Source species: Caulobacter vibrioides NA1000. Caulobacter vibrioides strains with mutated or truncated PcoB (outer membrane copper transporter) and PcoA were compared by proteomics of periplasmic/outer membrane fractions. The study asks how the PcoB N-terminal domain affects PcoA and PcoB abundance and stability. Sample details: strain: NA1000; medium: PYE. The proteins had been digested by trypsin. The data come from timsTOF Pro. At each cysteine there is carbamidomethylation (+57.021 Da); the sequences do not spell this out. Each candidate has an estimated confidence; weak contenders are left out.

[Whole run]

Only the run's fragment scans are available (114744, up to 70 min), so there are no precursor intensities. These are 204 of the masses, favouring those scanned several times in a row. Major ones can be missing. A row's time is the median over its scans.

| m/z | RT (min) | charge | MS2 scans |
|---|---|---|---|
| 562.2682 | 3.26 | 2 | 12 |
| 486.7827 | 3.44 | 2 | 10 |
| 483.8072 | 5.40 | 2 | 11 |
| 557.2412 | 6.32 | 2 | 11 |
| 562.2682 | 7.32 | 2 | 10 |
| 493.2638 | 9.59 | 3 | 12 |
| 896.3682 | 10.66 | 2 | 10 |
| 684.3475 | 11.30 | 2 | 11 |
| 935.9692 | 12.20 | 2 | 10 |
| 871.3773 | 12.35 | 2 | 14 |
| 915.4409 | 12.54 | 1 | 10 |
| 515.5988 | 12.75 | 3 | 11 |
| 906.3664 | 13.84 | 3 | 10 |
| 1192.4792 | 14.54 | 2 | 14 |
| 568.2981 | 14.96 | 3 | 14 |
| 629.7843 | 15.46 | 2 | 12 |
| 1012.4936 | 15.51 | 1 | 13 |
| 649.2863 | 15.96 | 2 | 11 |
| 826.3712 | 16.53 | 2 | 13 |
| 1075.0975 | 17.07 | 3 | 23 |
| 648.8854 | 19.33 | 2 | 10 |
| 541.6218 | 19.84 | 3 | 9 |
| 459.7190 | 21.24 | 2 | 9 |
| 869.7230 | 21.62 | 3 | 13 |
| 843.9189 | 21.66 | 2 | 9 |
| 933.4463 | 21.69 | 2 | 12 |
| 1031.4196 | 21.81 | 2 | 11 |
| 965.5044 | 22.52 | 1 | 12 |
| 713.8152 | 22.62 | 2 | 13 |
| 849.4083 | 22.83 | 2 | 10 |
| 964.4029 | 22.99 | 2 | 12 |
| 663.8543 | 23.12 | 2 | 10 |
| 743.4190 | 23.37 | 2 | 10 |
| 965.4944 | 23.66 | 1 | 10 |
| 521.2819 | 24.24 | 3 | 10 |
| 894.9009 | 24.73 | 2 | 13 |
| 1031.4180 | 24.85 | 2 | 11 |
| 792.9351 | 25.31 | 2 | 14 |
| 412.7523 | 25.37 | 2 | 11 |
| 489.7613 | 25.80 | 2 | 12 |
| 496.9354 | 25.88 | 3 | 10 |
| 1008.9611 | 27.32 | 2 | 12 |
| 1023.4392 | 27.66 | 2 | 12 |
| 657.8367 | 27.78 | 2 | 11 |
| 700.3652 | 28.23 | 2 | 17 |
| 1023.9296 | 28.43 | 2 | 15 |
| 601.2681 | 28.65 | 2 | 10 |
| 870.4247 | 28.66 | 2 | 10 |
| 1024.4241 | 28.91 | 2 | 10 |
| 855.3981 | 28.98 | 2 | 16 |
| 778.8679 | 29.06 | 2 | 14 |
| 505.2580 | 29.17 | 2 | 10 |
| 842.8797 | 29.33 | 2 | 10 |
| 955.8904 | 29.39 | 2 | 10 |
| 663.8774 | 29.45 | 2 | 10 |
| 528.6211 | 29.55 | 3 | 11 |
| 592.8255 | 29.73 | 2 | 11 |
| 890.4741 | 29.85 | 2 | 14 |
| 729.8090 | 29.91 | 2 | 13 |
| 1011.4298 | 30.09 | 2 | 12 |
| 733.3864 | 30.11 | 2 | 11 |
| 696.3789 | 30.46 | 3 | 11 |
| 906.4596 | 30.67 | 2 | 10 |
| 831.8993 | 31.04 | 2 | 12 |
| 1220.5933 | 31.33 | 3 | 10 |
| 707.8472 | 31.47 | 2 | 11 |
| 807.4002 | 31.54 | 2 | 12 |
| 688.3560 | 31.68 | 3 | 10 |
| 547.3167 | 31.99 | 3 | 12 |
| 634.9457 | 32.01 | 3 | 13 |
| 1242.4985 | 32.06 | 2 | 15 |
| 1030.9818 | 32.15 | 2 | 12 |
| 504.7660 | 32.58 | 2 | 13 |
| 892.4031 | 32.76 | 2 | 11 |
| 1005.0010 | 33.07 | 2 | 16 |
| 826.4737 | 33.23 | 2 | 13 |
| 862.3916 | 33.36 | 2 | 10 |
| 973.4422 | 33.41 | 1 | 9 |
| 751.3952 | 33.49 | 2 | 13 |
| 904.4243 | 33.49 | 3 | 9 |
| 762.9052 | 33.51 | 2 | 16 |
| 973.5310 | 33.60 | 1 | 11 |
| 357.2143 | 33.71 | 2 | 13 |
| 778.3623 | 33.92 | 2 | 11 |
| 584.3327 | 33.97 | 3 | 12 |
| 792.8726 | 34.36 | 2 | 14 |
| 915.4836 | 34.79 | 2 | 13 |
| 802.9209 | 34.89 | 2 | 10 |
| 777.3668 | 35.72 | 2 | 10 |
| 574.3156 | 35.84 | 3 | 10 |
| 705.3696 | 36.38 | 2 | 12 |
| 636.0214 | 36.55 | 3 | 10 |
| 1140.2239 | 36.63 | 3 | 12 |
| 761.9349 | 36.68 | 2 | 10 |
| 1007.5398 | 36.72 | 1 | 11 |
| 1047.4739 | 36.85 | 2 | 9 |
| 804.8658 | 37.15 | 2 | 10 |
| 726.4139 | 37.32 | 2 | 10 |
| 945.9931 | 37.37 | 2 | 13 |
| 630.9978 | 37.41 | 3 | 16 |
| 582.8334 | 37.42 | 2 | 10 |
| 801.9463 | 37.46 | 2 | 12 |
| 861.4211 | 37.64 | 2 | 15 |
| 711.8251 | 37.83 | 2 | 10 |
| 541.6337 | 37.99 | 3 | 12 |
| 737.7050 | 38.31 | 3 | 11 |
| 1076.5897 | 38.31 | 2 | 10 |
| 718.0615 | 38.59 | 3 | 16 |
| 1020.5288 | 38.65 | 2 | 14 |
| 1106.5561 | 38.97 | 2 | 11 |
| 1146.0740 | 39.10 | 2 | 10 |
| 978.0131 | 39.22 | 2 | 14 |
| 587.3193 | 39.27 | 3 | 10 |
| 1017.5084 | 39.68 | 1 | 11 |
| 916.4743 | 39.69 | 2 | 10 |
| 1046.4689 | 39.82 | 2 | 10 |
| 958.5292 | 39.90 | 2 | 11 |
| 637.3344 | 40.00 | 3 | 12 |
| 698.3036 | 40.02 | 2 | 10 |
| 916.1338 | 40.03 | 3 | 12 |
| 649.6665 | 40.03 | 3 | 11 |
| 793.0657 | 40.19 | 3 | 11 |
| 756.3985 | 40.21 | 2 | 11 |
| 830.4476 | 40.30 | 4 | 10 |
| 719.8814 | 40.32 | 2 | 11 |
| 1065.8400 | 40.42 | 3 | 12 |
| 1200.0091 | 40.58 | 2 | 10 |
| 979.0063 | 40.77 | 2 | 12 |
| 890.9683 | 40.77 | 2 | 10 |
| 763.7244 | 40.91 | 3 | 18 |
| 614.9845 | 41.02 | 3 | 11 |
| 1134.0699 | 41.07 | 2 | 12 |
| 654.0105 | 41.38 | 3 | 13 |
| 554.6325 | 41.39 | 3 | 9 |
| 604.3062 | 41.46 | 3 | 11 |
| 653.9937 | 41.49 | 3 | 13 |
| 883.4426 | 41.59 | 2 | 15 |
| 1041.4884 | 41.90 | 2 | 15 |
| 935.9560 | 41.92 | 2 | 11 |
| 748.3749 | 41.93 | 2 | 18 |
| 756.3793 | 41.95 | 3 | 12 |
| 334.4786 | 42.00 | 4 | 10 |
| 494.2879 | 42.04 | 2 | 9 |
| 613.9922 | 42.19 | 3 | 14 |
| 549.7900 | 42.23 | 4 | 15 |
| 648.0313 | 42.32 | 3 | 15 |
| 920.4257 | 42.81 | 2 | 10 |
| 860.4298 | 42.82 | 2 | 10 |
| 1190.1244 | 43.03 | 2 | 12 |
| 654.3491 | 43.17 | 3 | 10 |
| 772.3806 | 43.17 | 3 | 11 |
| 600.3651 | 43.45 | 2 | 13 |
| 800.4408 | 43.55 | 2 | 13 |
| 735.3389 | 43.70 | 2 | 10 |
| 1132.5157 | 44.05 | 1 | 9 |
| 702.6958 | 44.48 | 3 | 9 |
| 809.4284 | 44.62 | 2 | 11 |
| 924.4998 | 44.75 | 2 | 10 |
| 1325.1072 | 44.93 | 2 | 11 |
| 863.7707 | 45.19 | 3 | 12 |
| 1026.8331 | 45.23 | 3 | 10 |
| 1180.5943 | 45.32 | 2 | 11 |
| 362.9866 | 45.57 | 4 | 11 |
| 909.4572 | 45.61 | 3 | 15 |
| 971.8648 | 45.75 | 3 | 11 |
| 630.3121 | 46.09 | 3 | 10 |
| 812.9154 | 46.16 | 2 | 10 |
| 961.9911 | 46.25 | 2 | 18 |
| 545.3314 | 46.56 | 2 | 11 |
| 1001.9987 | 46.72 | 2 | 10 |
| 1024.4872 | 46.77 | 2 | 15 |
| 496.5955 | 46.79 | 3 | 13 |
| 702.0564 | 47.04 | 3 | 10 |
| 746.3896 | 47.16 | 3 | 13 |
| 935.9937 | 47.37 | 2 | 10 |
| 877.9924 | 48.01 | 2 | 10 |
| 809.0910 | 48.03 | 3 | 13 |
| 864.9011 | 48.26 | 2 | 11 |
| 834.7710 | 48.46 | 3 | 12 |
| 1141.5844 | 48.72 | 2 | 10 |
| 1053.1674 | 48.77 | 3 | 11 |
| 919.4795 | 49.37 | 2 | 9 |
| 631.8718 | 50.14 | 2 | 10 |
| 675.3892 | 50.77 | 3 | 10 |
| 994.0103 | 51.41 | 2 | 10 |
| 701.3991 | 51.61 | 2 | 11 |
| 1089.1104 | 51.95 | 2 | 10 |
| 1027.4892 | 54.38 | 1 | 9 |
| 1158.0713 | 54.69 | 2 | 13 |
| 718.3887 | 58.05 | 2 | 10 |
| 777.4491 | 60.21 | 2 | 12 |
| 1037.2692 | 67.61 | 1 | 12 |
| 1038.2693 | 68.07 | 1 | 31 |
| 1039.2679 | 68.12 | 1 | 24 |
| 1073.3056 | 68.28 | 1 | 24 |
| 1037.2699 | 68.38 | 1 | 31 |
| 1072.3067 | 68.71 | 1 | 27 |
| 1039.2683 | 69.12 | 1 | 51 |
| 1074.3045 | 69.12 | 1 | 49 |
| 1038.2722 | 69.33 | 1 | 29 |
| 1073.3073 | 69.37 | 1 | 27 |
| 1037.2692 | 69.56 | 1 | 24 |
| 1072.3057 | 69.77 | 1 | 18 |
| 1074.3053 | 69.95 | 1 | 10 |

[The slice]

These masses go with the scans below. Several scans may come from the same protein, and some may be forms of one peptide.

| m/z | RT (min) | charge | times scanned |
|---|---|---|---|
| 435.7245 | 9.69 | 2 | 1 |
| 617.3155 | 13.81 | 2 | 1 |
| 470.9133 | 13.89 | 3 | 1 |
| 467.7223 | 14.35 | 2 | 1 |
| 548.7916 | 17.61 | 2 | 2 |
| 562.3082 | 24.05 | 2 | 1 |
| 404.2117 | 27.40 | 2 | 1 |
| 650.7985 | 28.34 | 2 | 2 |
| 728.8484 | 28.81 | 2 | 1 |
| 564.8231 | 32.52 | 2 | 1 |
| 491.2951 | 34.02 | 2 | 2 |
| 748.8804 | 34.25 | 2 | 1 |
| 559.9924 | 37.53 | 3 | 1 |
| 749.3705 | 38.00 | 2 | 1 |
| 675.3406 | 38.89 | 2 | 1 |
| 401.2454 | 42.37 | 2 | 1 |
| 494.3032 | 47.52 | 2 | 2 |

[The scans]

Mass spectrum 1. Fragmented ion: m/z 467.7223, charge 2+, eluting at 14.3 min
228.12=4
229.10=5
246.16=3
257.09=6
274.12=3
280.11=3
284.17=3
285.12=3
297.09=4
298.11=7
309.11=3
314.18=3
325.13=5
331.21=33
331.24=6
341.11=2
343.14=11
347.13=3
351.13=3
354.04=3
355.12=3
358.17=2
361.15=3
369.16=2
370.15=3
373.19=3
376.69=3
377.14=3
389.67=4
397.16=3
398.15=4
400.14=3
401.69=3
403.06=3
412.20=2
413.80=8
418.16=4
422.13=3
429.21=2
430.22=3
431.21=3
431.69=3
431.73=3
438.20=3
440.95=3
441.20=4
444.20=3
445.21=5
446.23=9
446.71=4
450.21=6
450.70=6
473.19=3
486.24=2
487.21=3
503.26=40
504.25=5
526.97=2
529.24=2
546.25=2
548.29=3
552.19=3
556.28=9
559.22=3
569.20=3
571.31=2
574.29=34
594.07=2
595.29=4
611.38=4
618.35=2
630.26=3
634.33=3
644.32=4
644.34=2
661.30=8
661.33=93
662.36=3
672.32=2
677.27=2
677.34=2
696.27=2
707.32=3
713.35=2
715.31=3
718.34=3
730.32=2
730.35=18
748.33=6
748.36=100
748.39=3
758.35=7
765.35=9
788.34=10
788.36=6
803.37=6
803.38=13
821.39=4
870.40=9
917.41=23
Suggested sequence: WSSAGDGVR
Posterior probability: 0.99
Assignments: 274.12 = b2 | 314.18 = y3-NH3 | 331.21 = y3 | 343.14 = b3-H2O | 361.15 = b3 | 429.21 = y4-NH3 | 446.23 = y4 | 486.24 = y5-NH3 | 503.26 = y5 | 556.28 = y6-H2O | 574.29 = y6 | 661.33 = y7 | 730.35 = y8-H2O | 748.36 = y8

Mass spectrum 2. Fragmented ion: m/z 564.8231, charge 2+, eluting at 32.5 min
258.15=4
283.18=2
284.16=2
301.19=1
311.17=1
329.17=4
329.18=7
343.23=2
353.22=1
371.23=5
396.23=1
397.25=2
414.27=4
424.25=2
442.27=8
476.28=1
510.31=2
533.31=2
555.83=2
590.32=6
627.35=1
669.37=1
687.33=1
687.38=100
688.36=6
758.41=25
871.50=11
Suggested sequence: SGLLAPGGLTSR
Posterior probability: 0.99
Assignments: 258.15 = b3 | 329.18 = int(GGLT) | 353.22 = b4-H2O | 371.23 = b4 | 414.27 = a5 | 424.25 = b5-H2O | 442.27 = b5 | 476.28 = y4 | 533.31 = y5 | 590.32 = y6 | 669.37 = y7-H2O | 687.38 = y7 | 758.41 = y8 | 871.50 = y9

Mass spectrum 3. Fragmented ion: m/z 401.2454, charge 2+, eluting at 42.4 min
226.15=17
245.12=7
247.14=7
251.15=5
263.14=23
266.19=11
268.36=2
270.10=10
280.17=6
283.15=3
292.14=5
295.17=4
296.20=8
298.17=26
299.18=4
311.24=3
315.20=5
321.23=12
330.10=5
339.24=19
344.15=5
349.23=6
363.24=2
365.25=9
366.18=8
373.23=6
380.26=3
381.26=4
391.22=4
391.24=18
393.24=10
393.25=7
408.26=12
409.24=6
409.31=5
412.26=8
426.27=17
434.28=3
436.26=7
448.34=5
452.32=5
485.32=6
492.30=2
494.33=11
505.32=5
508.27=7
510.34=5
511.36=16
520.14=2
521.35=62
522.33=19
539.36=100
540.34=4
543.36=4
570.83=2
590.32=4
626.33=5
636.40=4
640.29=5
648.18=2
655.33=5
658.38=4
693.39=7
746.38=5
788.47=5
Suggested sequence: no peptide assigned

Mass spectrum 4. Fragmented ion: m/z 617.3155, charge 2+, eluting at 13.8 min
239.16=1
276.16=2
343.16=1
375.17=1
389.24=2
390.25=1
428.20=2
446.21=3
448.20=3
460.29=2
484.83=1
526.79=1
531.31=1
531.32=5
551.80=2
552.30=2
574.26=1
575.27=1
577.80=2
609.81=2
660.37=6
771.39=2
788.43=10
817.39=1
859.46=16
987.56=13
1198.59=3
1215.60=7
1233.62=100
Suggested sequence: MDKAQEAALTR
Posterior probability: 0.99
Assignments: 276.16 = y2 | 375.17 = b3 | 428.20 = b4-H2O | 446.21 = b4 | 460.29 = y4 | 531.32 = y5 | 551.80 = y10(2+) | 574.26 = b5 | 660.37 = y6 | 771.39 = y7-NH3 | 788.43 = y7 | 859.46 = y8 | 987.56 = y9 | 1233.62 = parent

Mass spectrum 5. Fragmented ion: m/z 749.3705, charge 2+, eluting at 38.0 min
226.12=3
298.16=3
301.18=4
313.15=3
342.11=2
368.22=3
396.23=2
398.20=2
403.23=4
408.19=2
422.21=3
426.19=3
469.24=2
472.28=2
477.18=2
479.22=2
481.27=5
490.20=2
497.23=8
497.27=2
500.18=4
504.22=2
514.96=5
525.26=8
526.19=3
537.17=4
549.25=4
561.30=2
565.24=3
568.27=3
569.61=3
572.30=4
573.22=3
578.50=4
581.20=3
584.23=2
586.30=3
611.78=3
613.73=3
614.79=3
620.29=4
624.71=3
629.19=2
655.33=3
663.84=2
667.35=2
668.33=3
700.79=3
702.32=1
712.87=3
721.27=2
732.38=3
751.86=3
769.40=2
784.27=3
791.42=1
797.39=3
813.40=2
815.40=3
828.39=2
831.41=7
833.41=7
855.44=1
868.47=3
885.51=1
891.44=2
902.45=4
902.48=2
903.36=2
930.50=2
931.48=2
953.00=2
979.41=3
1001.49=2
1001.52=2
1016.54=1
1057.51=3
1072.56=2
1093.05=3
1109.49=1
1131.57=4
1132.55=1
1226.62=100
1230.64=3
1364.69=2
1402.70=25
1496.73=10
Suggested sequence: no reliable match

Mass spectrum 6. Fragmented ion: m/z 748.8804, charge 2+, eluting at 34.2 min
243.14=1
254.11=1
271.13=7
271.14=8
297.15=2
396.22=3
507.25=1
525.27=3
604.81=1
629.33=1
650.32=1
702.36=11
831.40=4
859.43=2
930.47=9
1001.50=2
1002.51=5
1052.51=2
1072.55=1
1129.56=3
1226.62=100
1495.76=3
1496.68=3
Suggested sequence: NGVPGAAVEPALMDR
Posterior probability: 0.99
Assignments: 243.14 = a3 | 254.11 = b3-NH3 | 271.14 = b3 | 396.22 = int(PGAAV) | 525.27 = int(PGAAVE) | 604.81 = y12-H2O(2+) | 702.36 = y6 | 831.40 = y7 | 930.47 = y8 | 1001.50 = y9 | 1072.55 = y10 | 1129.56 = y11 | 1226.62 = y12

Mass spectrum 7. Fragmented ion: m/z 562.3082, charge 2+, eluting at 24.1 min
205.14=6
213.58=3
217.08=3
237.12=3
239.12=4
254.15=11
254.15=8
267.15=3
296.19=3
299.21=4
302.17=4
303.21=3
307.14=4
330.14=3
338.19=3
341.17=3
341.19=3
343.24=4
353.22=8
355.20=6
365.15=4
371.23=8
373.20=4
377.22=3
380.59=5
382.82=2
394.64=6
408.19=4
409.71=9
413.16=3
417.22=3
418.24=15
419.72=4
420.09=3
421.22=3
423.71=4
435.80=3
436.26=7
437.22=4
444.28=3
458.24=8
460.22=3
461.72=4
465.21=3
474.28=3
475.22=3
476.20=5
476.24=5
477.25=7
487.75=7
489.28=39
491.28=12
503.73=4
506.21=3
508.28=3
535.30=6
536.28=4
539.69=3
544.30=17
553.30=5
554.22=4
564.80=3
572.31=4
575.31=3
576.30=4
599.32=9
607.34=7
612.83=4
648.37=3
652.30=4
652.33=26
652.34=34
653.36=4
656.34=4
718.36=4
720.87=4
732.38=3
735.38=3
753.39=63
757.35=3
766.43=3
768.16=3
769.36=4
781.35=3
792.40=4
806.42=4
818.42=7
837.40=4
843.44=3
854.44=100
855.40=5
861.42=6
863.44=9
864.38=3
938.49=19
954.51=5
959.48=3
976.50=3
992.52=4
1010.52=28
Suggested sequence: LGVTTYAATAR
Posterior probability: 0.99
Assignments: 302.17 = int(VTT) | 353.22 = b4-H2O | 418.24 = y4 | 477.25 = y9(2+) | 489.28 = y5 | 553.30 = parent-H2O(2+) | 652.34 = y6 | 735.38 = y7-H2O | 753.39 = y7 | 854.44 = y8 | 992.52 = y10-H2O | 1010.52 = y10

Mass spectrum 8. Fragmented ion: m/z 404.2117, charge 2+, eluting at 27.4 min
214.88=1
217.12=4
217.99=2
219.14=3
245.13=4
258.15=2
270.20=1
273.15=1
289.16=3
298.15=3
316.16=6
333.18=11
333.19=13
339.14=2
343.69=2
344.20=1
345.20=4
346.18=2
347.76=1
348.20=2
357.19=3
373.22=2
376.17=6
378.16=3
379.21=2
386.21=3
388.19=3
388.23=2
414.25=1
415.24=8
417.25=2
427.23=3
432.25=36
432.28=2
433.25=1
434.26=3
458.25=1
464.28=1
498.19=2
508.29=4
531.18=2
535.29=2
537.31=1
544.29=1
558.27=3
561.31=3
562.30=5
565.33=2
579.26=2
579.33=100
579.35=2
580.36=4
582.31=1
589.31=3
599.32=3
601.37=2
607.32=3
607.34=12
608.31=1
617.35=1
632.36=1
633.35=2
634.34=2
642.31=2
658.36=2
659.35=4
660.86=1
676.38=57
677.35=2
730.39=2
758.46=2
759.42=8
Suggested sequence: MPFVTGR
Posterior probability: 0.99
Assignments: 245.13 = int(PF) | 316.16 = y3-NH3 | 333.19 = y3 | 344.20 = int(PFV) | 376.17 = b3 | 414.25 = y4-H2O | 415.24 = y4-NH3 | 432.25 = y4 | 558.27 = b5-H2O | 561.31 = y5-H2O | 562.30 = y5-NH3 | 579.33 = y5 | 658.36 = y6-H2O | 659.35 = y6-NH3 | 676.38 = y6

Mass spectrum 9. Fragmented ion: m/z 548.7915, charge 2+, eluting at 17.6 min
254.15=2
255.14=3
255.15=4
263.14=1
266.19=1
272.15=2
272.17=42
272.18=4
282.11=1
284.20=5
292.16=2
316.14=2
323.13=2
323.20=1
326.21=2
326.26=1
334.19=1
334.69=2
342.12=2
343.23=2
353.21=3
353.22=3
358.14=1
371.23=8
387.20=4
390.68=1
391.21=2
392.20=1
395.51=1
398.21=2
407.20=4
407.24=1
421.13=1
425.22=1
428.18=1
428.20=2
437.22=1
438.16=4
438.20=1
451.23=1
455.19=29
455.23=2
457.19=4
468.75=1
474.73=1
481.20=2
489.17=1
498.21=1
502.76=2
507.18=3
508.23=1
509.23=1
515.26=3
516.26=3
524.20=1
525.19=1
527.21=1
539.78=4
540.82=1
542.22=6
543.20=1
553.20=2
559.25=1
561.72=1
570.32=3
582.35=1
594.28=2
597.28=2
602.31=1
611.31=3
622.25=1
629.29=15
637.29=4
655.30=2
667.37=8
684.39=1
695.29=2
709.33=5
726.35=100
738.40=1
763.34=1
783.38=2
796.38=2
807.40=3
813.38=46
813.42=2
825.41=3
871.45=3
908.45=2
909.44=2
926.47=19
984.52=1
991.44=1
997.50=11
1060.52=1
Suggested sequence: VALSPNQDPR
Posterior probability: 0.99
Assignments: 255.14 = y2-NH3 | 266.19 = b3-H2O | 272.17 = y2 | 284.20 = b3 | 343.23 = a4 | 353.22 = b4-H2O | 358.14 = int(NQD) | 371.23 = b4 | 387.20 = y3 | 407.20 = y7(2+) | 455.19 = int(PNQD) | 515.26 = y4 | 539.78 = parent-H2O(2+) | 629.29 = y5 | 709.33 = y6-NH3 | 726.35 = y6 | 807.40 = b8-H2O | 813.38 = y7 | 825.41 = b8 | 908.45 = y8-H2O | 909.44 = y8-NH3 | 926.47 = y8 | 997.50 = y9

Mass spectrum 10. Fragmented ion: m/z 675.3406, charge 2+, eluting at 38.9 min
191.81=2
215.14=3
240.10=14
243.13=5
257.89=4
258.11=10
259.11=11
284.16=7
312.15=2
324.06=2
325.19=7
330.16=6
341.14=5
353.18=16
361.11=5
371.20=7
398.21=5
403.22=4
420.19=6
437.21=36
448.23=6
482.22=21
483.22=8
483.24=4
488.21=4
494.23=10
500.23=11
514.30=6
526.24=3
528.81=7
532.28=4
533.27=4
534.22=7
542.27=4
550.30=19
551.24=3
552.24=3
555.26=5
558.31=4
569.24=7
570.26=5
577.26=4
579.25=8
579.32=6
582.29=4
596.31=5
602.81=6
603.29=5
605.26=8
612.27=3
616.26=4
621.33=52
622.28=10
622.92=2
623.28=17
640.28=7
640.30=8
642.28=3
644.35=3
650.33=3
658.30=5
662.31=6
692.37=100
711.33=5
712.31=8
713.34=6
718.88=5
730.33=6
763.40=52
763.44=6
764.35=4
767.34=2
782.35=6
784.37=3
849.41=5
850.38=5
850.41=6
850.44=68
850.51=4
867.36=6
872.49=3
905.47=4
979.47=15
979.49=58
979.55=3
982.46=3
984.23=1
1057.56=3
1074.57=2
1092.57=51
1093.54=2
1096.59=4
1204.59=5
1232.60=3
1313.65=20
Suggested sequence: EQLESAAALFDR
Posterior probability: 0.99
Assignments: 240.10 = b2-H2O | 258.11 = b2 | 353.18 = b3-H2O | 371.20 = b3 | 420.19 = y3-NH3 | 437.21 = y3 | 482.22 = b4-H2O | 500.23 = b4 | 532.28 = y4-H2O | 533.27 = y4-NH3 | 550.30 = y4 | 621.33 = y5 | 640.30 = b6-H2O | 658.30 = b6 | 692.37 = y6 | 711.33 = b7-H2O | 712.31 = b7-NH3 | 763.40 = y7 | 850.44 = y8 | 979.49 = y9 | 1074.57 = y10-H2O | 1092.57 = y10

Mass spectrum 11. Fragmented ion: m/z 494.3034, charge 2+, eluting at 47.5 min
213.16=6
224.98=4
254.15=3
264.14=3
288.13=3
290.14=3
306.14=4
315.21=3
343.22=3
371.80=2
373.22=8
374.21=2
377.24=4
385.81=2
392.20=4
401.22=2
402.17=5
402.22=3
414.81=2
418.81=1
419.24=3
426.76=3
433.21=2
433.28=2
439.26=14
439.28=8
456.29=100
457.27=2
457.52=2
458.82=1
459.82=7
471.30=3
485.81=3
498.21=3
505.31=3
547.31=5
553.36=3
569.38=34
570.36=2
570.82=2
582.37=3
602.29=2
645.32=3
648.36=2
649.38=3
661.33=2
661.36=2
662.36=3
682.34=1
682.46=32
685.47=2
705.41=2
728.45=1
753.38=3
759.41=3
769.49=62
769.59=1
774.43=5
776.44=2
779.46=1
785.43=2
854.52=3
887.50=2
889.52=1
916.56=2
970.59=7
Suggested sequence: AFSLLPLAR
Posterior probability: 0.99
Assignments: 288.13 = b3-H2O | 306.14 = b3 | 401.22 = b4-H2O | 439.26 = y4-NH3 | 456.29 = y4 | 569.38 = y5 | 682.46 = y6 | 769.49 = y7 | 916.56 = y8

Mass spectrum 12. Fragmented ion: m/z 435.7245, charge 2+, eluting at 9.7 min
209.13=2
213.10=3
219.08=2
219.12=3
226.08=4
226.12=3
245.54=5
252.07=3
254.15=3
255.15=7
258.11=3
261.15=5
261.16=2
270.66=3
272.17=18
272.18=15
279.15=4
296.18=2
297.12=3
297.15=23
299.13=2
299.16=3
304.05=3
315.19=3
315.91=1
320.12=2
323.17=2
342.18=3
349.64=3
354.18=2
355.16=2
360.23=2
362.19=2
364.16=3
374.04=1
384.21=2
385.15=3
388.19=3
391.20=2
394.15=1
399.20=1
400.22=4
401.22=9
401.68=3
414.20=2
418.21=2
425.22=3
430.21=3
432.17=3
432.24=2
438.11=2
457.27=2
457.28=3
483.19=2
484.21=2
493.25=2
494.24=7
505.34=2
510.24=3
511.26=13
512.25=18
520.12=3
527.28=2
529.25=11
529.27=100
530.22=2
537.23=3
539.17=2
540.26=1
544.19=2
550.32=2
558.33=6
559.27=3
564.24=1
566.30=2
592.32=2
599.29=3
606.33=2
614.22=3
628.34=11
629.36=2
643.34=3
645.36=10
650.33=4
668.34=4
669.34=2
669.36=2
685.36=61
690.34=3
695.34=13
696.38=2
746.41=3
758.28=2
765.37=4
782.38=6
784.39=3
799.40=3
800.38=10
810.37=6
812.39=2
Suggested sequence: ANGVQEPR
Posterior probability: 0.99
Assignments: 226.08 = b3-NH3 | 255.15 = y2-NH3 | 258.11 = int(QE) | 272.18 = y2 | 342.18 = b4 | 391.20 = y7-H2O(2+) | 399.20 = int(NGVQ) | 401.22 = y3 | 414.20 = int(GVQE) | 511.26 = y4-H2O | 512.25 = y4-NH3 | 529.27 = y4 | 599.29 = b6 | 628.34 = y5 | 668.34 = y6-NH3 | 685.36 = y6 | 782.38 = y7-NH3 | 799.40 = y7

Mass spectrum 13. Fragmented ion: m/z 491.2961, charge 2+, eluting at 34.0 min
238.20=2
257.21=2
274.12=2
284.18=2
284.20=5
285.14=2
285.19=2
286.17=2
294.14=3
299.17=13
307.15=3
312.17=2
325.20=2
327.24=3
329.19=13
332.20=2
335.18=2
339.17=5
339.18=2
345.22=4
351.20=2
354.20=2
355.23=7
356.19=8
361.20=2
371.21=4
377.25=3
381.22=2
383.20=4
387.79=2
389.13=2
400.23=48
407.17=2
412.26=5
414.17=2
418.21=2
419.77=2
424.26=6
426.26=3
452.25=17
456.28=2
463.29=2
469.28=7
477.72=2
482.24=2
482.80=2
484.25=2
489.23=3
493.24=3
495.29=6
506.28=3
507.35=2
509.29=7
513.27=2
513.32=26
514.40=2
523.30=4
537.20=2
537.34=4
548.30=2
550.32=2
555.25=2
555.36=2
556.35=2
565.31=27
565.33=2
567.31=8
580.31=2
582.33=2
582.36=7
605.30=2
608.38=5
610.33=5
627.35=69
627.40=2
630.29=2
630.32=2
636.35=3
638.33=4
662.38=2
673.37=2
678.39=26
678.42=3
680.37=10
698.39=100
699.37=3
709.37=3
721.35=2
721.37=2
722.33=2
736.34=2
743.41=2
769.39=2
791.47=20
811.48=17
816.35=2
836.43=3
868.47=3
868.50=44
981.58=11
Suggested sequence: LGLANLAGPR
Posterior probability: 0.99
Assignments: 284.20 = b3 | 299.17 = int(LAN) | 312.17 = y3-NH3 | 327.24 = a4 | 329.19 = y3 | 355.23 = b4 | 356.19 = int(GLAN) | 383.20 = y4-NH3 | 400.23 = y4 | 412.26 = int(LANL) | 452.25 = b5-NH3 | 469.28 = b5 | 513.32 = y5 | 565.33 = b6-NH3 | 582.36 = b6 | 610.33 = y6-NH3 | 627.35 = y6 | 698.39 = y7 | 811.48 = y8 | 868.50 = y9 | 981.58 = parent

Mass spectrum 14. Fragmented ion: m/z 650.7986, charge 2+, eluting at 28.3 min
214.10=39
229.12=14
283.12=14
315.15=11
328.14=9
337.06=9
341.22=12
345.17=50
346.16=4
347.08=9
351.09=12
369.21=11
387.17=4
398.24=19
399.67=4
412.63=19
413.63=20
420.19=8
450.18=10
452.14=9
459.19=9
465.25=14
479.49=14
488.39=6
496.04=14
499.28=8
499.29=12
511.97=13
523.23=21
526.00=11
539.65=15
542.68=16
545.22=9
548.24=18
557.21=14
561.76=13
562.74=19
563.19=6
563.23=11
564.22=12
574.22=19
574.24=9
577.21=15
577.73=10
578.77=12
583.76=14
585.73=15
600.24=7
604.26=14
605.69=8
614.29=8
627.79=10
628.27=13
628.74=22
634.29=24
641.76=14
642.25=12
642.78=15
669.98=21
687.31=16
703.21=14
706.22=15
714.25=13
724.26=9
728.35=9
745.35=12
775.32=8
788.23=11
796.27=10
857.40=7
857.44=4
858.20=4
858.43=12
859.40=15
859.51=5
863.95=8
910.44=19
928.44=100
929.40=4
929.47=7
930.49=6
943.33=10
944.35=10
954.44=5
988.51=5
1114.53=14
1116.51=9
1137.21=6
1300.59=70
Suggested sequence: WWAENDTGPPK
Posterior probability: 0.99
Assignments: 341.22 = y3 | 345.17 = a2 | 398.24 = y4 | 499.29 = y5 | 728.35 = y7 | 857.40 = y8 | 910.44 = y9-H2O | 928.44 = y9 | 1114.53 = y10 | 1300.59 = parent

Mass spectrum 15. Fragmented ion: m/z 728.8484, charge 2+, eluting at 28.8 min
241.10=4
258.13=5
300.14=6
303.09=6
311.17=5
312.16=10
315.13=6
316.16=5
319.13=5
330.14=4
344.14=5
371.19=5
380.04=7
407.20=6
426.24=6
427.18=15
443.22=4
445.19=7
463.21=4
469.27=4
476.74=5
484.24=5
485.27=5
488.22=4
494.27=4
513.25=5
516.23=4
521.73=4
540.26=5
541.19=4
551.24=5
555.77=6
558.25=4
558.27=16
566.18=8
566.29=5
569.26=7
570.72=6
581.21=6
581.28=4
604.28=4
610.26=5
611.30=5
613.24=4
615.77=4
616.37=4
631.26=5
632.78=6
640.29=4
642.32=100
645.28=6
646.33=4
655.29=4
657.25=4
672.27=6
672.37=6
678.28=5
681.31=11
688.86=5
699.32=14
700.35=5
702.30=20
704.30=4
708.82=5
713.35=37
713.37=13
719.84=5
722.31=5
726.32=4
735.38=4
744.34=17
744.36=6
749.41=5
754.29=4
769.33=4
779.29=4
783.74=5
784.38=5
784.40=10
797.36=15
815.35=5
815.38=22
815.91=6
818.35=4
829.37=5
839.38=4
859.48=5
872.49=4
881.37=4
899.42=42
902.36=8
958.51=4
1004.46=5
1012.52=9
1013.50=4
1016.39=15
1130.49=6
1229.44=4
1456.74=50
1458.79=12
Suggested sequence: DLDTLDAAPPSDAR
Posterior probability: 0.90
Assignments: 344.14 = b3 | 371.19 = int(LDAA) | 427.18 = b4-H2O | 445.19 = b4 | 540.26 = b5-H2O | 558.27 = b5 | 642.32 = y6 | 655.29 = b6-H2O | 713.35 = y7 | 719.84 = parent-H2O(2+) | 726.32 = b7-H2O | 744.34 = b7 | 784.40 = y8 | 797.36 = b8-H2O | 815.38 = b8 | 899.42 = y9 | 1012.52 = y10
Likely interfering peptide: NNTLDM[Oxidation]SFGQCR/2 at m/z 729.80, with 330.14 = b3 | 443.22 = b4 | 463.21 = y3 | 558.25 = b5 | 1016.39 = y8

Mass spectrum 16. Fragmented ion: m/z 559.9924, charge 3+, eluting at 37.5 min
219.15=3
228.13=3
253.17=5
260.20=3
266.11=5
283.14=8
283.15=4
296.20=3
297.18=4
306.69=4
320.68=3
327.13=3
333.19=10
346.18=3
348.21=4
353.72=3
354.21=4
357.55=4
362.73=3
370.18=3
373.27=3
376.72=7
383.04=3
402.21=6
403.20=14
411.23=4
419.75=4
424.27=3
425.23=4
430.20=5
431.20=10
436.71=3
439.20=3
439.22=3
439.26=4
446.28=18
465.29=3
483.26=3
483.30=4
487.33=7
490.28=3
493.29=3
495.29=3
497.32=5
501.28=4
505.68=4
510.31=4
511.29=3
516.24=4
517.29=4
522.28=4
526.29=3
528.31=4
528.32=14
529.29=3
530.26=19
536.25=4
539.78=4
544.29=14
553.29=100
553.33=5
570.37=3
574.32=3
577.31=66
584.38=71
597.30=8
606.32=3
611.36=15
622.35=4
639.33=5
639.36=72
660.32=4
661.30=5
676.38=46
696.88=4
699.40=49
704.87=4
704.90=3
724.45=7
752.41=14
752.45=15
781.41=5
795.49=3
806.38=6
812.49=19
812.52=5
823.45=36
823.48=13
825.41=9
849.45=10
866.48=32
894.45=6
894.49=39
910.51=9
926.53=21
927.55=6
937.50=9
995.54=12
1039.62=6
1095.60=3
Suggested sequence: LRPGSQLNIDPNLLK
Posterior probability: 0.99
Assignments: 253.17 = b2-NH3 | 260.20 = y2 | 327.13 = int(DPN) | 376.72 = b7(2+) | 424.27 = b4 | 425.23 = b8-NH3(2+) | 483.26 = int(PGSQL) | 483.30 = a5 | 487.33 = y4 | 490.28 = b9(2+) | 493.29 = b5-H2O | 511.29 = b5 | 584.38 = y5 | 597.30 = int(PGSQLN) | 611.36 = a6 | 639.36 = b6 | 699.40 = y6 | 704.90 = y13(2+) | 724.45 = a7 | 752.45 = b7 | 812.49 = y7 | 849.45 = b8-NH3 | 866.48 = b8 | 926.53 = y8 | 1039.62 = y9

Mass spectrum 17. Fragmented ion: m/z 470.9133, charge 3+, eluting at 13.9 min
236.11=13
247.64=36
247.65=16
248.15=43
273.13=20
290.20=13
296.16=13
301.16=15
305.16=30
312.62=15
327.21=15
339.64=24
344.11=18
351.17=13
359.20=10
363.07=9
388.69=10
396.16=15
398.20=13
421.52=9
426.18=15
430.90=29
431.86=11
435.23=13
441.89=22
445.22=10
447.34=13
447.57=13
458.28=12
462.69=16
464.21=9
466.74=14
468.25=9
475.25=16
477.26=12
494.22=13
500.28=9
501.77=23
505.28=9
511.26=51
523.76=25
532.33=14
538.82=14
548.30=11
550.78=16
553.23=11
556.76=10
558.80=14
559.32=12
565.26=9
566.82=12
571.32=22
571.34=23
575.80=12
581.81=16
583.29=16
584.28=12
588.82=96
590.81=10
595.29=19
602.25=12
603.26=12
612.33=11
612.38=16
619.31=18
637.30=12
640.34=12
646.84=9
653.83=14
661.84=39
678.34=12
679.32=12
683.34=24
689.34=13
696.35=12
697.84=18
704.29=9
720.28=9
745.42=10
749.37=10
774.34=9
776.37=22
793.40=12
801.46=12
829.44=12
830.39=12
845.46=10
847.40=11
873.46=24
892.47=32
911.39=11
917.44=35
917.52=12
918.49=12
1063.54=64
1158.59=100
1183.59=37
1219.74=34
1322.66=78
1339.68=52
Suggested sequence: AYLNRPSDYRR
Posterior probability: 0.99
Assignments: 247.65 = y3(2+) | 301.16 = b5-NH3(2+) | 305.16 = y4(2+) | 388.69 = y6-NH3(2+) | 466.74 = y7-NH3(2+) | 475.25 = y7(2+) | 477.26 = y3-NH3 | 523.76 = y8-NH3(2+) | 588.82 = y9(2+) | 661.84 = y10-NH3(2+) | 678.34 = y5-H2O | 679.32 = y5-NH3 | 696.35 = y5 | 776.37 = y6-NH3 | 793.40 = y6 | 917.44 = b8 | 1063.54 = y8 | 1158.59 = y9-H2O | 1322.66 = y10-NH3 | 1339.68 = y10

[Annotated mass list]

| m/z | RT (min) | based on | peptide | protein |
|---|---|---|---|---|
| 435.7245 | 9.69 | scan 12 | ANGVQEPR | Peptidoglycan binding domain/FecR protein (A0A0H3CEX3) |
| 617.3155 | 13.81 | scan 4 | MDKAQEAALTR | Oxidoreductase (A0A0H3C977) |
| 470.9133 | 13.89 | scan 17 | AYLNRPSDYRR | Peptidoglycan binding domain/FecR protein (A0A0H3CEX3) |
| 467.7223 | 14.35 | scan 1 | WSSAGDGVR | Peptidoglycan binding domain/FecR protein (A0A0H3CEX3) |
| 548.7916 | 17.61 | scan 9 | VALSPNQDPR | Oxidoreductase (A0A0H3C977) |
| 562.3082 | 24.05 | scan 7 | LGVTTYAATAR | Oxidoreductase (A0A0H3C977) |
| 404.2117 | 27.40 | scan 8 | MPFVTGR | Oxidoreductase (A0A0H3C977) |
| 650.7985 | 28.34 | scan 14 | WWAENDTGPPK | Oxidoreductase (A0A0H3C977) |
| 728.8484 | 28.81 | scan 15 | DLDTLDAAPPSDAR | Peptidoglycan binding domain/FecR protein (A0A0H3CEX3) |
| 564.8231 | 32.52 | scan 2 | SGLLAPGGLTSR | Oxidoreductase (A0A0H3C977) |
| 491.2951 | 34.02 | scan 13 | LGLANLAGPR | Oxidoreductase (A0A0H3C977) |
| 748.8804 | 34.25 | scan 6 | NGVPGAAVEPALMDR | Oxidoreductase (A0A0H3C977) |
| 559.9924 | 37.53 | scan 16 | LRPGSQLNIDPNLLK | Peptidoglycan binding domain/FecR protein (A0A0H3CEX3) |
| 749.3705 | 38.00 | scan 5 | unknown | - |
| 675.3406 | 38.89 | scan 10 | EQLESAAALFDR | Oxidoreductase (A0A0H3C977) |
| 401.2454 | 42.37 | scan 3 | unknown | - |
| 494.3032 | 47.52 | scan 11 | AFSLLPLAR | Oxidoreductase (A0A0H3C977) |

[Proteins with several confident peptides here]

- Scans 1, 12, 15, 16 and 17: 5 peptides of Peptidoglycan binding domain/FecR protein (CCNA_03435, A0A0H3CEX3). These scans cover residues 59-69, 73-80, 82-96, 360-373 and 384-392 of its 457 residues.
- Scans 2, 4, 6, 7, 8, 9, 10, 11, 13 and 14: 10 peptides of Oxidoreductase (CCNA_01834, A0A0H3C977). These scans cover residues 82-92, 136-150, 199-210, 214-223, 368-376, 462-471, 545-551, 596-606, 675-685 and 701-712 of its 840 residues.